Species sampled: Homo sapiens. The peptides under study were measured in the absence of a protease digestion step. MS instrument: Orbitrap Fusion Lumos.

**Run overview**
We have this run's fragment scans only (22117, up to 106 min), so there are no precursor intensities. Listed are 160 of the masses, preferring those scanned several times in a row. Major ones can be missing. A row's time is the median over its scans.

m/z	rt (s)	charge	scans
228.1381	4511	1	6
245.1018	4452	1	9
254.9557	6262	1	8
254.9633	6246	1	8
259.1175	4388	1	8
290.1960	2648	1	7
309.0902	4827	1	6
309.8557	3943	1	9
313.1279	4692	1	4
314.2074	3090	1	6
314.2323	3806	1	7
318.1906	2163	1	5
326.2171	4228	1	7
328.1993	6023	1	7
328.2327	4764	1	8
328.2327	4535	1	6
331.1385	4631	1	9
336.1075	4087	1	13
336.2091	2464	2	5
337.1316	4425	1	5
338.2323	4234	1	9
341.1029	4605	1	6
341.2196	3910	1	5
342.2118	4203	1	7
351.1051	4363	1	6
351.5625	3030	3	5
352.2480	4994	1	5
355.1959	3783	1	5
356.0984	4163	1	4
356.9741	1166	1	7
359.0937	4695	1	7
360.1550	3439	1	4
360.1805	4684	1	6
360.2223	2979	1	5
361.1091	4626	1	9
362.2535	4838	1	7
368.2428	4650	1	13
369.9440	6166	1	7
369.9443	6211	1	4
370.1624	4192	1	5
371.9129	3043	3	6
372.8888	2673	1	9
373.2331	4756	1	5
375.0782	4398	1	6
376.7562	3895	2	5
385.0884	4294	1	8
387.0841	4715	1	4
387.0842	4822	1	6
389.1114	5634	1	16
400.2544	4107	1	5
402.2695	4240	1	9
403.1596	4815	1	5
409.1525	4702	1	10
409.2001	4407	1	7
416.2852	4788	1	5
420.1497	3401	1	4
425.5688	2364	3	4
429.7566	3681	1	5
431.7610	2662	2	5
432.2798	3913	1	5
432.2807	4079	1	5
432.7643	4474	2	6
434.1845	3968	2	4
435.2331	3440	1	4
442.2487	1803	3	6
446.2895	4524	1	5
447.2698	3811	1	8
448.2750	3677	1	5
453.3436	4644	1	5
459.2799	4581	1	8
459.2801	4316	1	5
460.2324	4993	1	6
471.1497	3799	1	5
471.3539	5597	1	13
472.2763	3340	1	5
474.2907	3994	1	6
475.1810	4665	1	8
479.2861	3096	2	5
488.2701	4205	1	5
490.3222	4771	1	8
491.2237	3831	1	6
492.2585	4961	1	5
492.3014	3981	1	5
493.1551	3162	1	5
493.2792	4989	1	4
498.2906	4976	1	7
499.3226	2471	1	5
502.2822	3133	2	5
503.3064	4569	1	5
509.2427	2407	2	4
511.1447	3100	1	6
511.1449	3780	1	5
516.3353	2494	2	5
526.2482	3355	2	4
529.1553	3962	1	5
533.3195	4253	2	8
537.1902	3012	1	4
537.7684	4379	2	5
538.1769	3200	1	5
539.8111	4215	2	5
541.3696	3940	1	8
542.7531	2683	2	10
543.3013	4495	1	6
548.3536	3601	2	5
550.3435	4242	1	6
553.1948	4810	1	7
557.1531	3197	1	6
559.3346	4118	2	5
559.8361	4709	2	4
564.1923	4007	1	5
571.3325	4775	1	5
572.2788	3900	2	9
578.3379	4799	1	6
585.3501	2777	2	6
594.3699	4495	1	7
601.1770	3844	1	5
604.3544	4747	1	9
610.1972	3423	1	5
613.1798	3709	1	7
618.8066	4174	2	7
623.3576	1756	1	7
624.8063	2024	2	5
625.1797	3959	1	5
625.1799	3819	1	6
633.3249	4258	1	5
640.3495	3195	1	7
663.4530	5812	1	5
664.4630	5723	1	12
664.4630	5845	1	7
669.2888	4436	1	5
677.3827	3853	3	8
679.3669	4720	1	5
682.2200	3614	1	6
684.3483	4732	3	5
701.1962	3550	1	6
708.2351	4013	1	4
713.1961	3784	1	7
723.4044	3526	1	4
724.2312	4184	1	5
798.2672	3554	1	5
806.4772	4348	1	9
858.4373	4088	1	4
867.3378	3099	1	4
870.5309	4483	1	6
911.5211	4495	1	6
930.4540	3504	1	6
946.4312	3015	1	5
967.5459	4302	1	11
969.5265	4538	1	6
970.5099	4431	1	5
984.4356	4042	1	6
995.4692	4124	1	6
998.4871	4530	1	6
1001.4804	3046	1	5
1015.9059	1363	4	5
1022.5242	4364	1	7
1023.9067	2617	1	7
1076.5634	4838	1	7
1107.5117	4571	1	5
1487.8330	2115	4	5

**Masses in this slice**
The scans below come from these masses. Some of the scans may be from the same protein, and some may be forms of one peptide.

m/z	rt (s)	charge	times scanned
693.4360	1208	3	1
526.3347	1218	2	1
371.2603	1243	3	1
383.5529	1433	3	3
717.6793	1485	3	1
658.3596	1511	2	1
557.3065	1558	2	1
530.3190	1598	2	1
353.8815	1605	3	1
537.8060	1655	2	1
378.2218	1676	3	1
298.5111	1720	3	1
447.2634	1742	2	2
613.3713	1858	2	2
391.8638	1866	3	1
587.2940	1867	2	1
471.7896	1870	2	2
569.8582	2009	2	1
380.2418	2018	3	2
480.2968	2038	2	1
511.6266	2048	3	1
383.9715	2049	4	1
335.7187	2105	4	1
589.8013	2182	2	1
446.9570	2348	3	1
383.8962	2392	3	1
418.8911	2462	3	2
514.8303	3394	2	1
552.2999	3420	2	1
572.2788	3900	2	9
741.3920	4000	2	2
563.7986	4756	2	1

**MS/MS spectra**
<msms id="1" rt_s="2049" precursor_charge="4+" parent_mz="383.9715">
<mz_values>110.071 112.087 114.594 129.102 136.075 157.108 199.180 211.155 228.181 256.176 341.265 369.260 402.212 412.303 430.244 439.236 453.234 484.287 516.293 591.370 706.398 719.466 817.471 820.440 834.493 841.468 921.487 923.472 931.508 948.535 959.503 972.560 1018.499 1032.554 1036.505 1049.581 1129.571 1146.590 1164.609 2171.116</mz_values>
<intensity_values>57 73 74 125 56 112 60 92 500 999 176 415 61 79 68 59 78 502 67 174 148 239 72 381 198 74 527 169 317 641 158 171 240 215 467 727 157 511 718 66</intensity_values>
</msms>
Interpreted peaks:
719.466	y5
834.493	y6 +D
948.535	y7 +N
1049.581	y8 +T
1164.609	y9 +D
256.176	b2 +RV
369.260	b3 +L
484.287	b4 +D
129.102	y1-H2O
817.471	y6-NH3
931.508	y7-NH3
1032.554	y8-NH3
516.293	y8-H2O^2+
1146.590	y9-H2O
228.181	a2
341.265	a3
112.087	imm. R-NH3
Top hit: RVLDTNDRFLRK
Confidence: confident
Close rivals: none found

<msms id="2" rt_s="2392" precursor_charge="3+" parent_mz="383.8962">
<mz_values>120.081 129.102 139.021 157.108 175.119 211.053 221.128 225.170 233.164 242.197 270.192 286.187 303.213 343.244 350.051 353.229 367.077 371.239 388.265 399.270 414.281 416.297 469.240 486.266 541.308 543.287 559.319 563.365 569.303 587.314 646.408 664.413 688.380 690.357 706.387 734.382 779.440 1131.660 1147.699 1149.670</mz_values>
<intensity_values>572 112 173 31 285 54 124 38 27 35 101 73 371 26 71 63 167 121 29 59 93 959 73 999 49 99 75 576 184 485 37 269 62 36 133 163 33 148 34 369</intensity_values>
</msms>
Interpreted peaks:
175.119	y1 +R
303.213	y2 +K
416.297	y3 +L
563.365	y4 +F
664.413	y5 +T
779.440	y6 +D
270.192	b2 +RL
371.239	b3 +T
486.266	b4 +D
587.314	b5 +T
734.382	b6 +F
157.108	y1-H2O
286.187	y2-NH3
399.270	y3-NH3
646.408	y5-H2O
353.229	b3-H2O
469.240	b4-NH3
569.303	b5-H2O
242.197	a2
343.244	a3
559.319	a5
706.387	a6
1149.670	parent
120.081	imm. F
Top hit: RLTDTFLKR
Confidence: confident
Close rivals: none found

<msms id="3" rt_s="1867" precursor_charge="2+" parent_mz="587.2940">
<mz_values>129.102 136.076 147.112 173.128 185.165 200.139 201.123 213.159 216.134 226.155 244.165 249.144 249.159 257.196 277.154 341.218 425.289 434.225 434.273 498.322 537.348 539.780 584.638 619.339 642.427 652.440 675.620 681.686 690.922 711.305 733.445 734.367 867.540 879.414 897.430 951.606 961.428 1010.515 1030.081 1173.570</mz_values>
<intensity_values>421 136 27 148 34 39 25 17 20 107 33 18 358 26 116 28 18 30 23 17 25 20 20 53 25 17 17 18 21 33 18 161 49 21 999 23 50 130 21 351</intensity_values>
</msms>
Interpreted peaks:
147.112	y1 +K
434.225	y4 +TGE
619.339	y6 +GK
734.367	y7 +D
897.430	y8 +Y
1010.515	y9 +I
277.154	b2 +YI
129.102	y1-H2O
879.414	y8-H2O
249.159	a2
1173.570	parent
136.076	imm. Y
Top hit: YIYDGKTGEK
Confidence: confident
Close rivals: none found

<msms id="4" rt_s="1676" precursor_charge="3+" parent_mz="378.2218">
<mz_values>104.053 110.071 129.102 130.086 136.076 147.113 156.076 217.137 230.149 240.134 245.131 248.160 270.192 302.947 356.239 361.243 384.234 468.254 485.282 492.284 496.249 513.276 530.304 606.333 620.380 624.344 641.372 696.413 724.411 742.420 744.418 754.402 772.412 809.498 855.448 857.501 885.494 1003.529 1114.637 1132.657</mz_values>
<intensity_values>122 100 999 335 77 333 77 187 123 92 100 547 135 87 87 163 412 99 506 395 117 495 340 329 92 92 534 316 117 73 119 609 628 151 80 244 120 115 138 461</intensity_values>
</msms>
Interpreted peaks:
147.113	y1 +K
248.160	y2 +T
361.243	y3 +I
492.284	y4 +M
620.380	y5 +K
270.192	b2 +RL
384.234	b3 +N
513.276	b4 +E
641.372	b5 +K
772.412	b6 +M
885.494	b7 +I
129.102	y1-H2O
130.086	y1-NH3
230.149	y2-H2O
496.249	b4-NH3
624.344	b5-NH3
754.402	b6-H2O
356.239	a3
485.282	a4
744.418	a6
857.501	a7
217.137	internal MI-CO
245.131	internal MI
104.053	imm. M
Top hit: RLNEKMITK
Confidence: confident
Close rivals: none found

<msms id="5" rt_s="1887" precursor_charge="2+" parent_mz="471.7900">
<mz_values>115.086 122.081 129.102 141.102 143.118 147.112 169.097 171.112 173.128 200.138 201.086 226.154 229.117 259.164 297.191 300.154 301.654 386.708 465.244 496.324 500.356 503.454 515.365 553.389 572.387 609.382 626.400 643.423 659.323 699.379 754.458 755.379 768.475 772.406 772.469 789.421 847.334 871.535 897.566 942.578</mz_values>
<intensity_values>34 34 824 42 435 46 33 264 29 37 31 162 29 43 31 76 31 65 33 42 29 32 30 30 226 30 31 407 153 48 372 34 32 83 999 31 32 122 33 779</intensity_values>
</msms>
Interpreted peaks:
147.112	y1 +K
515.365	y4 +LRV
572.387	y5 +G
643.423	y6 +A
772.469	y7 +E
871.535	y8 +V
171.112	b2 +AV
300.154	b3 +E
129.102	y1-H2O
626.400	y6-NH3
754.458	y7-H2O
143.118	a2
201.086	internal EA
229.117	internal VE
Top hit: AVEAGLRVK
Confidence: confident
Close rivals: none found

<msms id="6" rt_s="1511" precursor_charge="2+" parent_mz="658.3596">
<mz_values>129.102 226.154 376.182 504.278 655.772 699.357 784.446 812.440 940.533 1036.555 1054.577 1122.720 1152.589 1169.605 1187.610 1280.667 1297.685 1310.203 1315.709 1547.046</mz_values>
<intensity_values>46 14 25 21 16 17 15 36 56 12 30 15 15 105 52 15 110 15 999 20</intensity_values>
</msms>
Interpreted peaks:
376.182	y3 +NDK
504.278	y4 +K
699.357	b5
812.440	b6 +I
940.533	b7 +K
1054.577	b8 +N
1169.605	b9 +D
129.102	y1-H2O
784.446	a6
1315.709	parent
Top hit: RLYEHIKNDK
Confidence: confident
Close rivals: none found

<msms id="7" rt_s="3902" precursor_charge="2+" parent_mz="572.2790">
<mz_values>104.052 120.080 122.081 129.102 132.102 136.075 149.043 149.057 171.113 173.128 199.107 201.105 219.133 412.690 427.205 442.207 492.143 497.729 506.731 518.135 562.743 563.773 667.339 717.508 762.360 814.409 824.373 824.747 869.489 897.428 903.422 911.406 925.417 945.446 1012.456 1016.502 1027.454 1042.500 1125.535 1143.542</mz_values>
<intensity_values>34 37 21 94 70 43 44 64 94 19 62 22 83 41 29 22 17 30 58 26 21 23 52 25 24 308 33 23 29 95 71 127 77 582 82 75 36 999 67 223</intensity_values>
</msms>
Interpreted peaks:
132.102	y1 +L
219.133	y2 +S
667.339	y5 +REY
814.409	y6 +F
945.446	y7 +M
1042.500	y8 +P
199.107	b2 +TP
762.360	b6
925.417	b7 +Y
1012.456	b8 +S
506.731	b8^2+
497.729	b8-H2O^2+
171.113	a2
897.428	a7
1143.542	parent
824.373	internal PMFREY
104.052	imm. M
120.080	imm. F
136.075	imm. Y
Top hit: TPMFREYSL
Confidence: confident
Close rivals: none found

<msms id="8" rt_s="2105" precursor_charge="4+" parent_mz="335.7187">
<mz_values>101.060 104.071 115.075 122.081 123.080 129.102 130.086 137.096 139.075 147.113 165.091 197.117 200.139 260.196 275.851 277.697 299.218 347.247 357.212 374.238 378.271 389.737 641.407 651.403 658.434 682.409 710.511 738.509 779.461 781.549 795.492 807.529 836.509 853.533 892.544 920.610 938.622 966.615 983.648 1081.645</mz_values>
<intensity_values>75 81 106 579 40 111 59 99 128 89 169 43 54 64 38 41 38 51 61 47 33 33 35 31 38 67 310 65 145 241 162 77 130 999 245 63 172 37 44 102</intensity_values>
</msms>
Interpreted peaks:
147.113	y1 +K
260.196	y2 +L
374.238	y3 +N
277.697	b4^2+
738.509	b6 +AL
853.533	b7 +D
966.615	b8 +L
129.102	y1-H2O
130.086	y1-NH3
357.212	y3-NH3
836.509	b7-NH3
710.511	a6
938.622	a8
Top hit: RIKRALDLNLK
Confidence: confident
Close rivals: none found

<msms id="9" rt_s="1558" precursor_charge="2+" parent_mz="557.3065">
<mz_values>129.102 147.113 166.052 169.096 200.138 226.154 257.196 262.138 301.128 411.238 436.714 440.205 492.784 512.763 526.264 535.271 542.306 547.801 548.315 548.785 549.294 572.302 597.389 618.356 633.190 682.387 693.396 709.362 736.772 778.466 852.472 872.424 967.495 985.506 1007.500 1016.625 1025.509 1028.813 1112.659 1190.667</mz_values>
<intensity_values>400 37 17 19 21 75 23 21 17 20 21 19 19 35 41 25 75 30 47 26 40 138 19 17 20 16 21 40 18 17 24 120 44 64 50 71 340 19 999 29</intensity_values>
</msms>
Interpreted peaks:
147.113	y1 +K
262.138	y2 +D
572.302	y5 +PNV
709.362	y6 +H
872.424	y7 +Y
436.714	y7^2+
985.506	y8 +I
542.306	b4
852.472	b7 +PNV
967.495	b8 +D
129.102	y1-H2O
548.785	parent-NH3^2+
Top hit: KIYHPNVDK
Confidence: confident
Close rivals: none found

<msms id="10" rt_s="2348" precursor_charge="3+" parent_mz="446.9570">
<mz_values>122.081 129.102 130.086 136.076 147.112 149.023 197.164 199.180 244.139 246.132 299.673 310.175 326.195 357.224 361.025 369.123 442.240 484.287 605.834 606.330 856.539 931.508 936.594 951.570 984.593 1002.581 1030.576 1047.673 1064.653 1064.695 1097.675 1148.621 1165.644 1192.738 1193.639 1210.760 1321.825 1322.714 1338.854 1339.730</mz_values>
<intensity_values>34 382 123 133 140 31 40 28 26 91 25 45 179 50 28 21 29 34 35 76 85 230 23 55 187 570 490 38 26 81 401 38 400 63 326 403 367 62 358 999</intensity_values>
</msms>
Interpreted peaks:
147.112	y1 +K
856.539	y7
984.593	y8 +Q
1097.675	y9 +L
1210.760	y10 +L
1064.695	b9
129.102	y1-H2O
130.086	y1-NH3
484.287	y8-NH3^2+
1047.673	b9-NH3
1338.854	parent
Top hit: KLLQQIRLAQK
Confidence: confident
Close rivals: none found
Likely also present: RVADRLYGVYK (3+, m/z 447.25): y2 310.175, b4 442.240, b8 931.508, b9 1030.576, b10 1193.639

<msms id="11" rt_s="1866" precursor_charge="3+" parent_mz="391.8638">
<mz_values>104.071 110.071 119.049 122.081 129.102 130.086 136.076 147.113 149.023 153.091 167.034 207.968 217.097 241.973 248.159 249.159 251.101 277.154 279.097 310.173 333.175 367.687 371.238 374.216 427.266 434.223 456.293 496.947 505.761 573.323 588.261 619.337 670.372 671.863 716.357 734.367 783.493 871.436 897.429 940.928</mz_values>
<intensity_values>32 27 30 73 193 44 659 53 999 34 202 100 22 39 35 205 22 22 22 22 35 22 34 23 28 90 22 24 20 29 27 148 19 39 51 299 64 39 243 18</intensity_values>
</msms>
The same neutral mass as scan 3, in a different charge state and at about the same time. The peaks in common include scan 3's b2, y1, y4, y6, y7 and y8.
Interpreted peaks:
147.113	y1 +K
333.175	y3 +GE
434.223	y4 +T
619.337	y6 +GK
310.173	y6^2+
734.367	y7 +D
367.687	y7^2+
897.429	y8 +Y
505.761	y9^2+ +I
277.154	b2 +YI
129.102	y1-H2O
130.086	y1-NH3
716.357	y7-H2O
249.159	a2
251.101	internal YD-CO
279.097	internal YD
136.076	imm. Y
Top hit: YIYDGKTGEK
Confidence: confident
Close rivals: none found

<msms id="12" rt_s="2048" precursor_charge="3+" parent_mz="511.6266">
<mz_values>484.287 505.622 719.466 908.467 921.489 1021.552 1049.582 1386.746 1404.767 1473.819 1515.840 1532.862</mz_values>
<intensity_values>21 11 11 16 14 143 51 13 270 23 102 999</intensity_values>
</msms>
The same neutral mass as scan 1, in a different charge state and at about the same time. The peaks in common include scan 1's b4, y5 and y8.
Interpreted peaks:
719.466	y5
1049.582	y8 +TND
484.287	b4
1386.746	b11
505.622	parent-H2O^3+
1532.862	parent
Top hit: RVLDTNDRFLRK
Confidence: fairly confident
Close rivals: none found

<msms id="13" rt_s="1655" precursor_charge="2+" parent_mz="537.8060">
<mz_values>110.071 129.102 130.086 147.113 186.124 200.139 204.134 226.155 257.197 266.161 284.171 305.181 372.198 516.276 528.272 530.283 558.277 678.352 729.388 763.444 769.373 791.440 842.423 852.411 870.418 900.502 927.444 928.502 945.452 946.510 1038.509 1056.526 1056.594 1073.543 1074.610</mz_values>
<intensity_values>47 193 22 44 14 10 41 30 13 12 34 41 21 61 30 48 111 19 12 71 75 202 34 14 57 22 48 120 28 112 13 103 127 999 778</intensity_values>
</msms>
Interpreted peaks:
147.113	y1 +K
284.171	y2 +H
678.352	b6
791.440	b7 +L
928.502	b8 +H
129.102	y1-H2O
130.086	y1-NH3
266.161	y2-H2O
729.388	y6-NH3
763.444	a7
900.502	a8
1074.610	parent
110.071	imm. H
Top hit: RTAVYSLHK
Confidence: fairly confident
Close rivals: none found
Likely also present: RTNWPNTGK (2+, m/z 537.28): y2 204.134, y3 305.181, b3 372.198, y5 516.276, b4 558.277, b6 769.373, b7 870.418, b8 927.444

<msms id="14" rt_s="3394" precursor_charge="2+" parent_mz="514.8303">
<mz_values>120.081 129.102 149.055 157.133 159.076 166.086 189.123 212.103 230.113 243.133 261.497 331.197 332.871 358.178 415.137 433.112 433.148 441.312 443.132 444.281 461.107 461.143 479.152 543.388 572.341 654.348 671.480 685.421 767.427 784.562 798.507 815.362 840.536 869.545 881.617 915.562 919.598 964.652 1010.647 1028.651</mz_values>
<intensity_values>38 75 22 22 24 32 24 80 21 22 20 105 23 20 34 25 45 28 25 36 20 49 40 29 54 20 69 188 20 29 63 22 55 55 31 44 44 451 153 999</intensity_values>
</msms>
Interpreted peaks:
189.123	y2 +GL
543.388	y5 +LKI
671.480	y6 +K
784.562	y7 +I
881.617	y8 +P
441.312	y8^2+
358.178	b3 +M[+15.9949]PI
840.536	b7
1028.651	parent
Top hit: M[+15.9949]PIKLKIGL
Confidence: fairly confident
Close rivals: none found
Likely also present: GTAIIQLPSK (2+, m/z 514.31): b2 159.076, b3 230.113, y3 331.197, y4 444.281, y5 572.341, y6 685.421, y7 798.507, y8 869.545

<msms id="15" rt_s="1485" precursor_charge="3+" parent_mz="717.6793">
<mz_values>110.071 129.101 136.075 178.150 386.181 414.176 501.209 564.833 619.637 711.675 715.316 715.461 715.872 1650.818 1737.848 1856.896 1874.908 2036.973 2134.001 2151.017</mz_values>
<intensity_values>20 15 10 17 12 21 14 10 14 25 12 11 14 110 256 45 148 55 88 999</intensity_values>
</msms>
Interpreted peaks:
715.872	y14^2+
1650.818	y16 +GY
1737.848	y17 +S
1874.908	y18 +H
414.176	b3 +[+42.0106]-AYH
501.209	b4 +S
1856.896	y18-H2O
386.181	a3
711.675	parent-H2O^3+
2151.017	parent
110.071	imm. H
136.075	imm. Y
Top hit: [+42.0106]-AYHSGYGAHGSKHRARAAPD
Confidence: tentative
Close rivals: none found

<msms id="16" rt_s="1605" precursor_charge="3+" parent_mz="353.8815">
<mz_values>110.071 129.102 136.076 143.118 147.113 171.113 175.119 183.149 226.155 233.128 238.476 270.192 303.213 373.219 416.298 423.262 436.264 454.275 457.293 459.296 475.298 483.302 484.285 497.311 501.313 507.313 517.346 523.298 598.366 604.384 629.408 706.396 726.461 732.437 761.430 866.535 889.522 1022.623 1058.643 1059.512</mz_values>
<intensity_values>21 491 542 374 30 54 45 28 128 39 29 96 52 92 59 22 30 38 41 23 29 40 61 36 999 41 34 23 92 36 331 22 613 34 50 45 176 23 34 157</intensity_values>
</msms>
Interpreted peaks:
147.113	y1 +K
501.313	y4 +PRT
629.408	y5 +K
726.461	y6 +P
889.522	y7 +Y
171.113	b2 +GL
129.102	y1-H2O
483.302	y4-H2O
484.285	y4-NH3
436.264	y7-H2O^2+
143.118	a2
226.155	internal PK
136.076	imm. Y
Top hit: GLYPKPRTK
Confidence: confident
Close rivals: none found

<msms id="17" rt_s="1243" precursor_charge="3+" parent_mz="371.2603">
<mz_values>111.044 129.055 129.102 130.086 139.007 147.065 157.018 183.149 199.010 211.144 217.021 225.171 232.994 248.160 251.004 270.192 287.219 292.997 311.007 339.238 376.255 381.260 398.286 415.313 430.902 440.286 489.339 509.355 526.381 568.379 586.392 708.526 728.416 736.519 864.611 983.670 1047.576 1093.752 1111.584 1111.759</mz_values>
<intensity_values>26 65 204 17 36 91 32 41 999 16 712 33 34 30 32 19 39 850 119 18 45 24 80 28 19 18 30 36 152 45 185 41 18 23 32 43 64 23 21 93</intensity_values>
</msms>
Interpreted peaks:
248.160	y2 +TK
376.255	y3 +K
489.339	y4 +I
586.392	y5 +P
270.192	b2 +RI
398.286	b3 +K
526.381	b4 +K
736.519	b6 +PI
864.611	b7 +K
129.102	y1-H2O
130.086	y1-NH3
568.379	y5-H2O
381.260	b3-NH3
509.355	b4-NH3
708.526	a6
1111.759	parent
Top hit: RIKKPIKTK
Confidence: confident
Close rivals: none found

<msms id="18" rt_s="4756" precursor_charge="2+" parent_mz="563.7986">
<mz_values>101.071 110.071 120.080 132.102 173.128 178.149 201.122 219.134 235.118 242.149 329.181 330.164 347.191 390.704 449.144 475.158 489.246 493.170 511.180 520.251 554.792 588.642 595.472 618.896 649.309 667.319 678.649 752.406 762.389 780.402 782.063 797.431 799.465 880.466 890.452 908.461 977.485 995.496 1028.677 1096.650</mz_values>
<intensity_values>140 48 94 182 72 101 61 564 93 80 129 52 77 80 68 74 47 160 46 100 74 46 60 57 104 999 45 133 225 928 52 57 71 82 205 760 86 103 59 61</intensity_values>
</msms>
Interpreted peaks:
132.102	y1 +L
219.134	y2 +S
347.191	y3 +Q
235.118	b2 +HP
520.251	b5 +IDG
667.319	b6 +F
780.402	b7 +L
390.704	b7^2+
908.461	b8 +Q
995.496	b9 +S
201.122	y2-H2O
329.181	y3-H2O
330.164	y3-NH3
649.309	b6-H2O
762.389	b7-H2O
890.452	b8-H2O
977.485	b9-H2O
489.246	b9-H2O^2+
752.406	a7
880.466	a8
554.792	parent-H2O^2+
242.149	internal LQ
101.071	imm. Q
110.071	imm. H
120.080	imm. F
Top hit: HPIDGFLQSL
Confidence: confident
Close rivals: none found

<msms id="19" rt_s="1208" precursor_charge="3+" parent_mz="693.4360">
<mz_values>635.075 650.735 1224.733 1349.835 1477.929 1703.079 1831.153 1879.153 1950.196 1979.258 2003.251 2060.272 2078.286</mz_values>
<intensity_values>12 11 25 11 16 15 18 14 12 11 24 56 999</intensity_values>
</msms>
Interpreted peaks:
1224.733	y13
1879.153	y20
1950.196	y21 +A
650.735	y21^3+
1349.835	b15
1477.929	b16 +K
1703.079	b18 +PK
1831.153	b19 +K
2003.251	b21 +AT
2078.286	parent
Top hit: KAGAAKAKKPAGAAKKPKKATG
Confidence: fairly confident
Close rivals: none found

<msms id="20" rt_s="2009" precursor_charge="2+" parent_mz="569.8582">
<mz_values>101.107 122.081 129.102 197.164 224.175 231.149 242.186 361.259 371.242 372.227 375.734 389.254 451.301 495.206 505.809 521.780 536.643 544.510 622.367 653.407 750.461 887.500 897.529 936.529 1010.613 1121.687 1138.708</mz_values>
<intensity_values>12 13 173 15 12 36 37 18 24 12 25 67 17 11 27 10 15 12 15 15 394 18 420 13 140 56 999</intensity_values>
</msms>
Interpreted peaks:
653.407	y6
750.461	y7 +P
375.734	y7^2+
897.529	y8 +F
1010.613	y9 +L
505.809	y9^2+
242.186	b2 +KL
389.254	b3 +F
129.102	y1-H2O
224.175	b2-H2O
371.242	b3-H2O
372.227	b3-NH3
101.107	a1
361.259	a3
1138.708	parent
Top hit: KLFPGRPPVK
Confidence: fairly confident
Close rivals: none found

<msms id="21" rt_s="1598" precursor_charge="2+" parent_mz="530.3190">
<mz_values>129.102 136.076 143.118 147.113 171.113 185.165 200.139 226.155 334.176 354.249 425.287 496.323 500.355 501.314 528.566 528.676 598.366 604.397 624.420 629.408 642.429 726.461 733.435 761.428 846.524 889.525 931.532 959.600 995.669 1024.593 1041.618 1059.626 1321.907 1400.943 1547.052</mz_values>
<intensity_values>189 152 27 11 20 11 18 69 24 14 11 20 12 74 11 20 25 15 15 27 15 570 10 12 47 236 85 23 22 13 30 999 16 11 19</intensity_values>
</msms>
The same neutral mass as scan 16, in a different charge state and at about the same time. Shared peaks include scan 16's b2, y1, y4, y5, y6 and y7.
Interpreted peaks:
147.113	y1 +K
501.314	y4 +PRT
629.408	y5 +K
726.461	y6 +P
889.525	y7 +Y
171.113	b2 +GL
334.176	b3 +Y
129.102	y1-H2O
143.118	a2
1059.626	parent
136.076	imm. Y
Top hit: GLYPKPRTK
Confidence: confident
Close rivals: none found

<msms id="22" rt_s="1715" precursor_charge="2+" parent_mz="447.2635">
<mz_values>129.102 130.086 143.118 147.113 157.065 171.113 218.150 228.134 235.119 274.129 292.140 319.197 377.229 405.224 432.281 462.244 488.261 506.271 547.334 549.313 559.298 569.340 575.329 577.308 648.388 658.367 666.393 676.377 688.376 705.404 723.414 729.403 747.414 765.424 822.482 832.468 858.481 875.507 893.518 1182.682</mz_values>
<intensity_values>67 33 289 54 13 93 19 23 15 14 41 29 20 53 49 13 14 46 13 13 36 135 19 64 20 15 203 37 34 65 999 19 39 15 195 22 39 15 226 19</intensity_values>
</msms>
Interpreted peaks:
147.113	y1 +K
218.150	y2 +A
319.197	y3 +T
432.281	y4 +L
569.340	y5 +H
666.393	y6 +P
723.414	y7 +G
822.482	y8 +V
171.113	b2 +AV
228.134	b3 +G
462.244	b5 +PH
575.329	b6 +L
676.377	b7 +T
747.414	b8 +A
129.102	y1-H2O
130.086	y1-NH3
648.388	y6-H2O
705.404	y7-H2O
658.367	b7-H2O
729.403	b8-H2O
143.118	a2
547.334	a6
893.518	parent
235.119	internal PH
292.140	internal GPH
405.224	internal GPHL
Top hit: AVGPHLTAK
Confidence: confident
Close rivals: none found

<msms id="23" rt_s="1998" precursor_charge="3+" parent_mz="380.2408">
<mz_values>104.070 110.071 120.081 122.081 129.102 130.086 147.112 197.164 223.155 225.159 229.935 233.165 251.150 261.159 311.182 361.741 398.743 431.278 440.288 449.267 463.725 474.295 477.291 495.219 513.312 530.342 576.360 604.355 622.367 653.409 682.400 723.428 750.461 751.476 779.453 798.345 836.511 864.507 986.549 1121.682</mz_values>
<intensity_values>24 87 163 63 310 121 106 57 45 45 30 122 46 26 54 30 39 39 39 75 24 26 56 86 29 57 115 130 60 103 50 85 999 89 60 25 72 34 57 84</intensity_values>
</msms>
Interpreted peaks:
147.112	y1 +K
440.288	y4 +PPV
653.409	y6 +GR
750.461	y7 +P
449.267	y8^2+ +F
398.743	b7^2+
129.102	y1-H2O
130.086	y1-NH3
225.159	b2-NH3
682.400	b6-NH3
779.453	b7-NH3
233.165	internal LF-CO
261.159	internal LF
311.182	internal PGR
604.355	internal PGRPPV
120.081	imm. F
Top hit: KLFPGRPPVK
Confidence: confident
Close rivals: none found

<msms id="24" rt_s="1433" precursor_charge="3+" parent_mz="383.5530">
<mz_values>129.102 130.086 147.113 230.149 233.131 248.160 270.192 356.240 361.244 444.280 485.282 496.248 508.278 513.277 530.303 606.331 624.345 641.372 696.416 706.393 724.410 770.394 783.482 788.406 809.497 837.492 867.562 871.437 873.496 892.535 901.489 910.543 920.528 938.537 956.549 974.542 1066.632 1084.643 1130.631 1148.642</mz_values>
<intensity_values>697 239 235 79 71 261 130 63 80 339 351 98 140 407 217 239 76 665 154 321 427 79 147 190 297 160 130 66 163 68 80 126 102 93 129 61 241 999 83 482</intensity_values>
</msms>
Compared with scan 4, the neutral mass is about 15.99 Da heavier. Recurring here: that scan's b2, b4, b5, y1, y2 and y3. Moved by the same mass: scan 4's b6 to 788.406, b7 to 901.489, y4 to 508.278.
Interpreted peaks:
147.113	y1 +K
248.160	y2 +T
361.244	y3 +I
508.278	y4 +M[+15.9949]
270.192	b2 +RL
513.277	b4 +NE
641.372	b5 +K
788.406	b6 +M[+15.9949]
901.489	b7 +I
129.102	y1-H2O
130.086	y1-NH3
230.149	y2-H2O
444.280	y4-CH4SO
496.248	b4-NH3
624.345	b5-NH3
724.410	b6-CH4SO
770.394	b6-H2O
837.492	b7-CH4SO
938.537	b8-CH4SO
356.240	a3
485.282	a4
873.496	a7
1148.642	parent
Top hit: RLNEKM[+15.9949]ITK
Confidence: confident
Close rivals: none found

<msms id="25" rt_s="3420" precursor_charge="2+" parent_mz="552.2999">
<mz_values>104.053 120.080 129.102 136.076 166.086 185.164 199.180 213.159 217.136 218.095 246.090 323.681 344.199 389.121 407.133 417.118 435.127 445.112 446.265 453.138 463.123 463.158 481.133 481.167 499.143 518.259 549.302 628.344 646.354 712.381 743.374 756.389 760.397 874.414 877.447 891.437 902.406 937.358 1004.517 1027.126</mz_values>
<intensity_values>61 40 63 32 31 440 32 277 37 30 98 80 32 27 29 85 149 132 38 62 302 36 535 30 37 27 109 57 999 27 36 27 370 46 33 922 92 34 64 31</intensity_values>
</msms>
Interpreted peaks:
549.302	y5
646.354	y6 +P
323.681	y6^2+
760.397	y7 +N
891.437	y8 +M
1004.517	y9 +I
213.159	b2 +VI
344.199	b3 +M
129.102	y1-H2O
628.344	y6-H2O
743.374	y7-NH3
874.414	y8-NH3
185.164	a2
218.095	internal MN-CO
246.090	internal MN
104.053	imm. M
120.080	imm. F
Top hit: VIMNPPFGTK
Confidence: confident
Close rivals: none found

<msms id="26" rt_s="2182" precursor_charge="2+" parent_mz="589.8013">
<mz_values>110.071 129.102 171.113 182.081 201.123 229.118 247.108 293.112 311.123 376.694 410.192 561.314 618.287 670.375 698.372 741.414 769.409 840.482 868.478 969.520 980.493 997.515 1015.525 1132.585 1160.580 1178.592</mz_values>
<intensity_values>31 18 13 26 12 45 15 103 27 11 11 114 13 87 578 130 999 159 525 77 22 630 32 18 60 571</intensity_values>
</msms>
Interpreted peaks:
182.081	y1 +Y
311.123	y2 +E
410.192	y3 +V
618.287	y5 +HA
561.314	b4
698.372	b5 +H
769.409	b6 +A
868.478	b7 +V
997.515	b8 +E
293.112	y2-H2O
376.694	b6-NH3^2+
980.493	b8-NH3
670.375	a5
741.414	a6
840.482	a7
969.520	a8
1178.592	parent
171.113	internal AV
201.123	internal VE-CO
229.118	internal VE
110.071	imm. H
Top hit: RLYQHAVEY
Confidence: confident
Close rivals: none found

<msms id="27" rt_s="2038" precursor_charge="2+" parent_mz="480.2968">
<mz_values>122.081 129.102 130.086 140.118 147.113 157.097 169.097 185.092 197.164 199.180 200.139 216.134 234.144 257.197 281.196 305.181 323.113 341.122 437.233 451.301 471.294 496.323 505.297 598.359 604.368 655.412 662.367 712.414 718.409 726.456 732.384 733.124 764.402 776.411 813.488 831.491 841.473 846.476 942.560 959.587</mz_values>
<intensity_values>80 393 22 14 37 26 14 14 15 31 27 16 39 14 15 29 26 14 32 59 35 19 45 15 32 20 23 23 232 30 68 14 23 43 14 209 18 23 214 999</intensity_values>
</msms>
Interpreted peaks:
147.113	y1 +K
234.144	y2 +S
305.181	y3 +A
505.297	y5 +SL
604.368	y6 +V
718.409	y7 +N
831.491	y8 +L
655.412	b6
726.456	b7 +A
813.488	b8 +S
129.102	y1-H2O
130.086	y1-NH3
216.134	y2-H2O
471.294	parent-H2O^2+
959.587	parent
Top hit: KLNVSLASK
Confidence: confident
Close rivals: none found

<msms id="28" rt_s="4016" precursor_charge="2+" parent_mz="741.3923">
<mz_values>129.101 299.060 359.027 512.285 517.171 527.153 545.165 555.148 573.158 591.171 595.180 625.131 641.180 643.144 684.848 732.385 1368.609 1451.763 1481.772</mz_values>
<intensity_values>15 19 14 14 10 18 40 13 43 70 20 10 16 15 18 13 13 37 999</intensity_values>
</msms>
Interpreted peaks: no ion series assigned
Top hit: no reliable match

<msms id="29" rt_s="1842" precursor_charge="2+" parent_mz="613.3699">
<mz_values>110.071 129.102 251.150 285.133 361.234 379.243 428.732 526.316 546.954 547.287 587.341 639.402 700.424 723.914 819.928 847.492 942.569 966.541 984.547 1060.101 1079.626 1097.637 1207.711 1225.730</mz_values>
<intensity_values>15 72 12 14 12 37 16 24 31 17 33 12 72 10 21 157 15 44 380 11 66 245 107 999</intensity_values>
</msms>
Interpreted peaks:
587.341	y4
700.424	y5 +I
847.492	y6 +F
984.547	y7 +H
1097.637	y8 +L
379.243	b3 +KLH
526.316	b4 +F
639.402	b5 +I
942.569	b7 +FR
1079.626	b8 +H
129.102	y1-H2O
361.234	b3-H2O
1225.730	parent
251.150	internal LH
285.133	internal HF
110.071	imm. H
Top hit: KLHFIFRHK
Confidence: confident
Close rivals: none found

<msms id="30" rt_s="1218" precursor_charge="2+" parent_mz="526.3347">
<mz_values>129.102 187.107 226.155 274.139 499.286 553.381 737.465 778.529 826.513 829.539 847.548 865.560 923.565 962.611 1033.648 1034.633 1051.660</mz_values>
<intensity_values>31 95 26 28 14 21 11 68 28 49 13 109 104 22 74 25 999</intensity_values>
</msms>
Interpreted peaks:
187.107	y2 +PA
274.139	y3 +S
499.286	y5 +PK
826.513	y8 +KKA
923.565	y9 +P
226.155	b2 +KP
553.381	b5 +KKA
778.529	b7 +PK
865.560	b8 +S
962.611	b9 +P
847.548	b8-H2O
1051.660	parent
Top hit: KPKKAPKSPA
Confidence: confident
Close rivals: none found

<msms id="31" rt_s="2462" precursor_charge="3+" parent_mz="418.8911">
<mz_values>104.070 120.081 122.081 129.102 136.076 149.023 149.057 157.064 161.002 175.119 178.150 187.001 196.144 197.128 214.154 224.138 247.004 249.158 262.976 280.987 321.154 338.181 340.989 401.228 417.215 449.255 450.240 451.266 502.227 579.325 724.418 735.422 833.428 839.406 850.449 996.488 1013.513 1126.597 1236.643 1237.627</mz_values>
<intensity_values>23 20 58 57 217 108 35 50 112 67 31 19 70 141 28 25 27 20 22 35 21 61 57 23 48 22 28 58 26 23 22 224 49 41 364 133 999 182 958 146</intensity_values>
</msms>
Interpreted peaks:
175.119	y1 +R
338.181	y2 +Y
451.266	y3 +L
579.325	y4 +Q
735.422	y5 +R
850.449	y6 +D
1013.513	y7 +Y
1126.597	y8 +L
321.154	y2-NH3
833.428	y6-NH3
417.215	y6-NH3^2+
996.488	y7-NH3
224.138	b2-H2O
502.227	b4-H2O
450.240	b7-H2O^2+
214.154	a2
136.076	imm. Y
Top hit: QLYDRQLYR
Confidence: confident
Close rivals: none found

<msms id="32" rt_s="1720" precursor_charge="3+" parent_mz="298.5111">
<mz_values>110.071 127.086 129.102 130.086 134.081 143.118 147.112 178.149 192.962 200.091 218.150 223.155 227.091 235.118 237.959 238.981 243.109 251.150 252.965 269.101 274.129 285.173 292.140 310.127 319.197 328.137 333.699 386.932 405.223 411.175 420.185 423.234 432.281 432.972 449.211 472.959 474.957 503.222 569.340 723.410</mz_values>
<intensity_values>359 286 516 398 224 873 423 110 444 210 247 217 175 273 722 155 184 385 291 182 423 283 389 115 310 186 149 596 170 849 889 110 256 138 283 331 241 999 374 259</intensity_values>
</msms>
The same neutral mass as scan 22, in a different charge state and at about the same time. Shared peaks include scan 22's y1, y2, y3, y4, y5 and y7.
Interpreted peaks:
147.112	y1 +K
218.150	y2 +A
319.197	y3 +T
432.281	y4 +L
569.340	y5 +H
285.173	y5^2+
333.699	y6^2+ +P
723.410	y7 +G
129.102	y1-H2O
130.086	y1-NH3
143.118	a2
292.140	internal GPH
405.223	internal GPHL
423.234	internal HLTA
110.071	imm. H
Top hit: AVGPHLTAK
Confidence: confident
Close rivals: none found

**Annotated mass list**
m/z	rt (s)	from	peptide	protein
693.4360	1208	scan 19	KAGAAKAKKPAGAAKKPKKATG	H1-4
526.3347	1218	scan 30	KPKKAPKSPA	H1-4
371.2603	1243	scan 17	RIKKPIKTK	FMNL3
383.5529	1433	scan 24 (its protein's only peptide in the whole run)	RLNEKM[+15.9949]ITK	ANKRD18A (rests on one peptide)
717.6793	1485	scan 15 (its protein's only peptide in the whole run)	[+42.0106]-AYHSGYGAHGSKHRARAAPD (uncertain)	YIF1A, if the peptide is right (rests on one peptide)
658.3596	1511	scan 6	RLYEHIKNDK	MARCHF6
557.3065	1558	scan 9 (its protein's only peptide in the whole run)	KIYHPNVDK	UBE2N (or a close relative) (rests on one peptide)
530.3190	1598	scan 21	GLYPKPRTK	FBH1
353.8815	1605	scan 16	GLYPKPRTK	FBH1
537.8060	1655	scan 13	RTAVYSLHK	METTL5
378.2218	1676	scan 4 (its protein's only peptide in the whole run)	RLNEKMITK	ANKRD18A (rests on one peptide)
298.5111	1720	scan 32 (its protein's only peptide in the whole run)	AVGPHLTAK	TNFAIP8L1 (rests on one peptide)
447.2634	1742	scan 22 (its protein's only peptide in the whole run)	AVGPHLTAK	TNFAIP8L1 (rests on one peptide)
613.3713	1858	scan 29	KLHFIFRHK	CANX (or a close relative)
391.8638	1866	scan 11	YIYDGKTGEK	WDR1
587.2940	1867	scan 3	YIYDGKTGEK	WDR1
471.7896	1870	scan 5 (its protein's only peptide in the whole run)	AVEAGLRVK	IREB2 (rests on one peptide)
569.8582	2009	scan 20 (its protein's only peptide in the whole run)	KLFPGRPPVK	QSOX2 (rests on one peptide)
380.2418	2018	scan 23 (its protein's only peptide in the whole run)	KLFPGRPPVK	QSOX2 (rests on one peptide)
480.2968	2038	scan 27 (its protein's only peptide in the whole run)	KLNVSLASK	SGO2 (rests on one peptide)
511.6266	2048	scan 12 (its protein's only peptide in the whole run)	RVLDTNDRFLRK	MTHFD1L (or a close relative) (rests on one peptide)
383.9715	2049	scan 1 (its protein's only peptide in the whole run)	RVLDTNDRFLRK	MTHFD1L (or a close relative) (rests on one peptide)
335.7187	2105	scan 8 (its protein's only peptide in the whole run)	RIKRALDLNLK	UQCRB (rests on one peptide)
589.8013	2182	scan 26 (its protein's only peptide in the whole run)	RLYQHAVEY	VPS4A (rests on one peptide)
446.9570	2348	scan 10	KLLQQIRLAQK	C11orf98
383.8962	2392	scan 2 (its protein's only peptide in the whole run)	RLTDTFLKR	TRAPPC13 (rests on one peptide)
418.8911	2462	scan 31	QLYDRQLYR	TBCD
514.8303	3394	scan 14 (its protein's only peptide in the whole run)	M[+15.9949]PIKLKIGL	SBNO1 (rests on one peptide)
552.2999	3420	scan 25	VIMNPPFGTK	METTL5
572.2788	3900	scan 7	TPMFREYSL	SHMT2
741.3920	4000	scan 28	unknown	-
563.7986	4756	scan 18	HPIDGFLQSL	SC5D

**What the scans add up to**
- Scans 13 and 25: 2 peptides of rRNA N(6)-adenosine-methyltransferase METTL5 (METTL5, Q9NRN9). These scans cover residues 123-132 and 150-158 of its 209 residues.
- Scans 19 and 30: 2 peptides of Histone H1.4 (H1-4, P10412). These scans cover residues 122-143 and 180-189 of its 219 residues.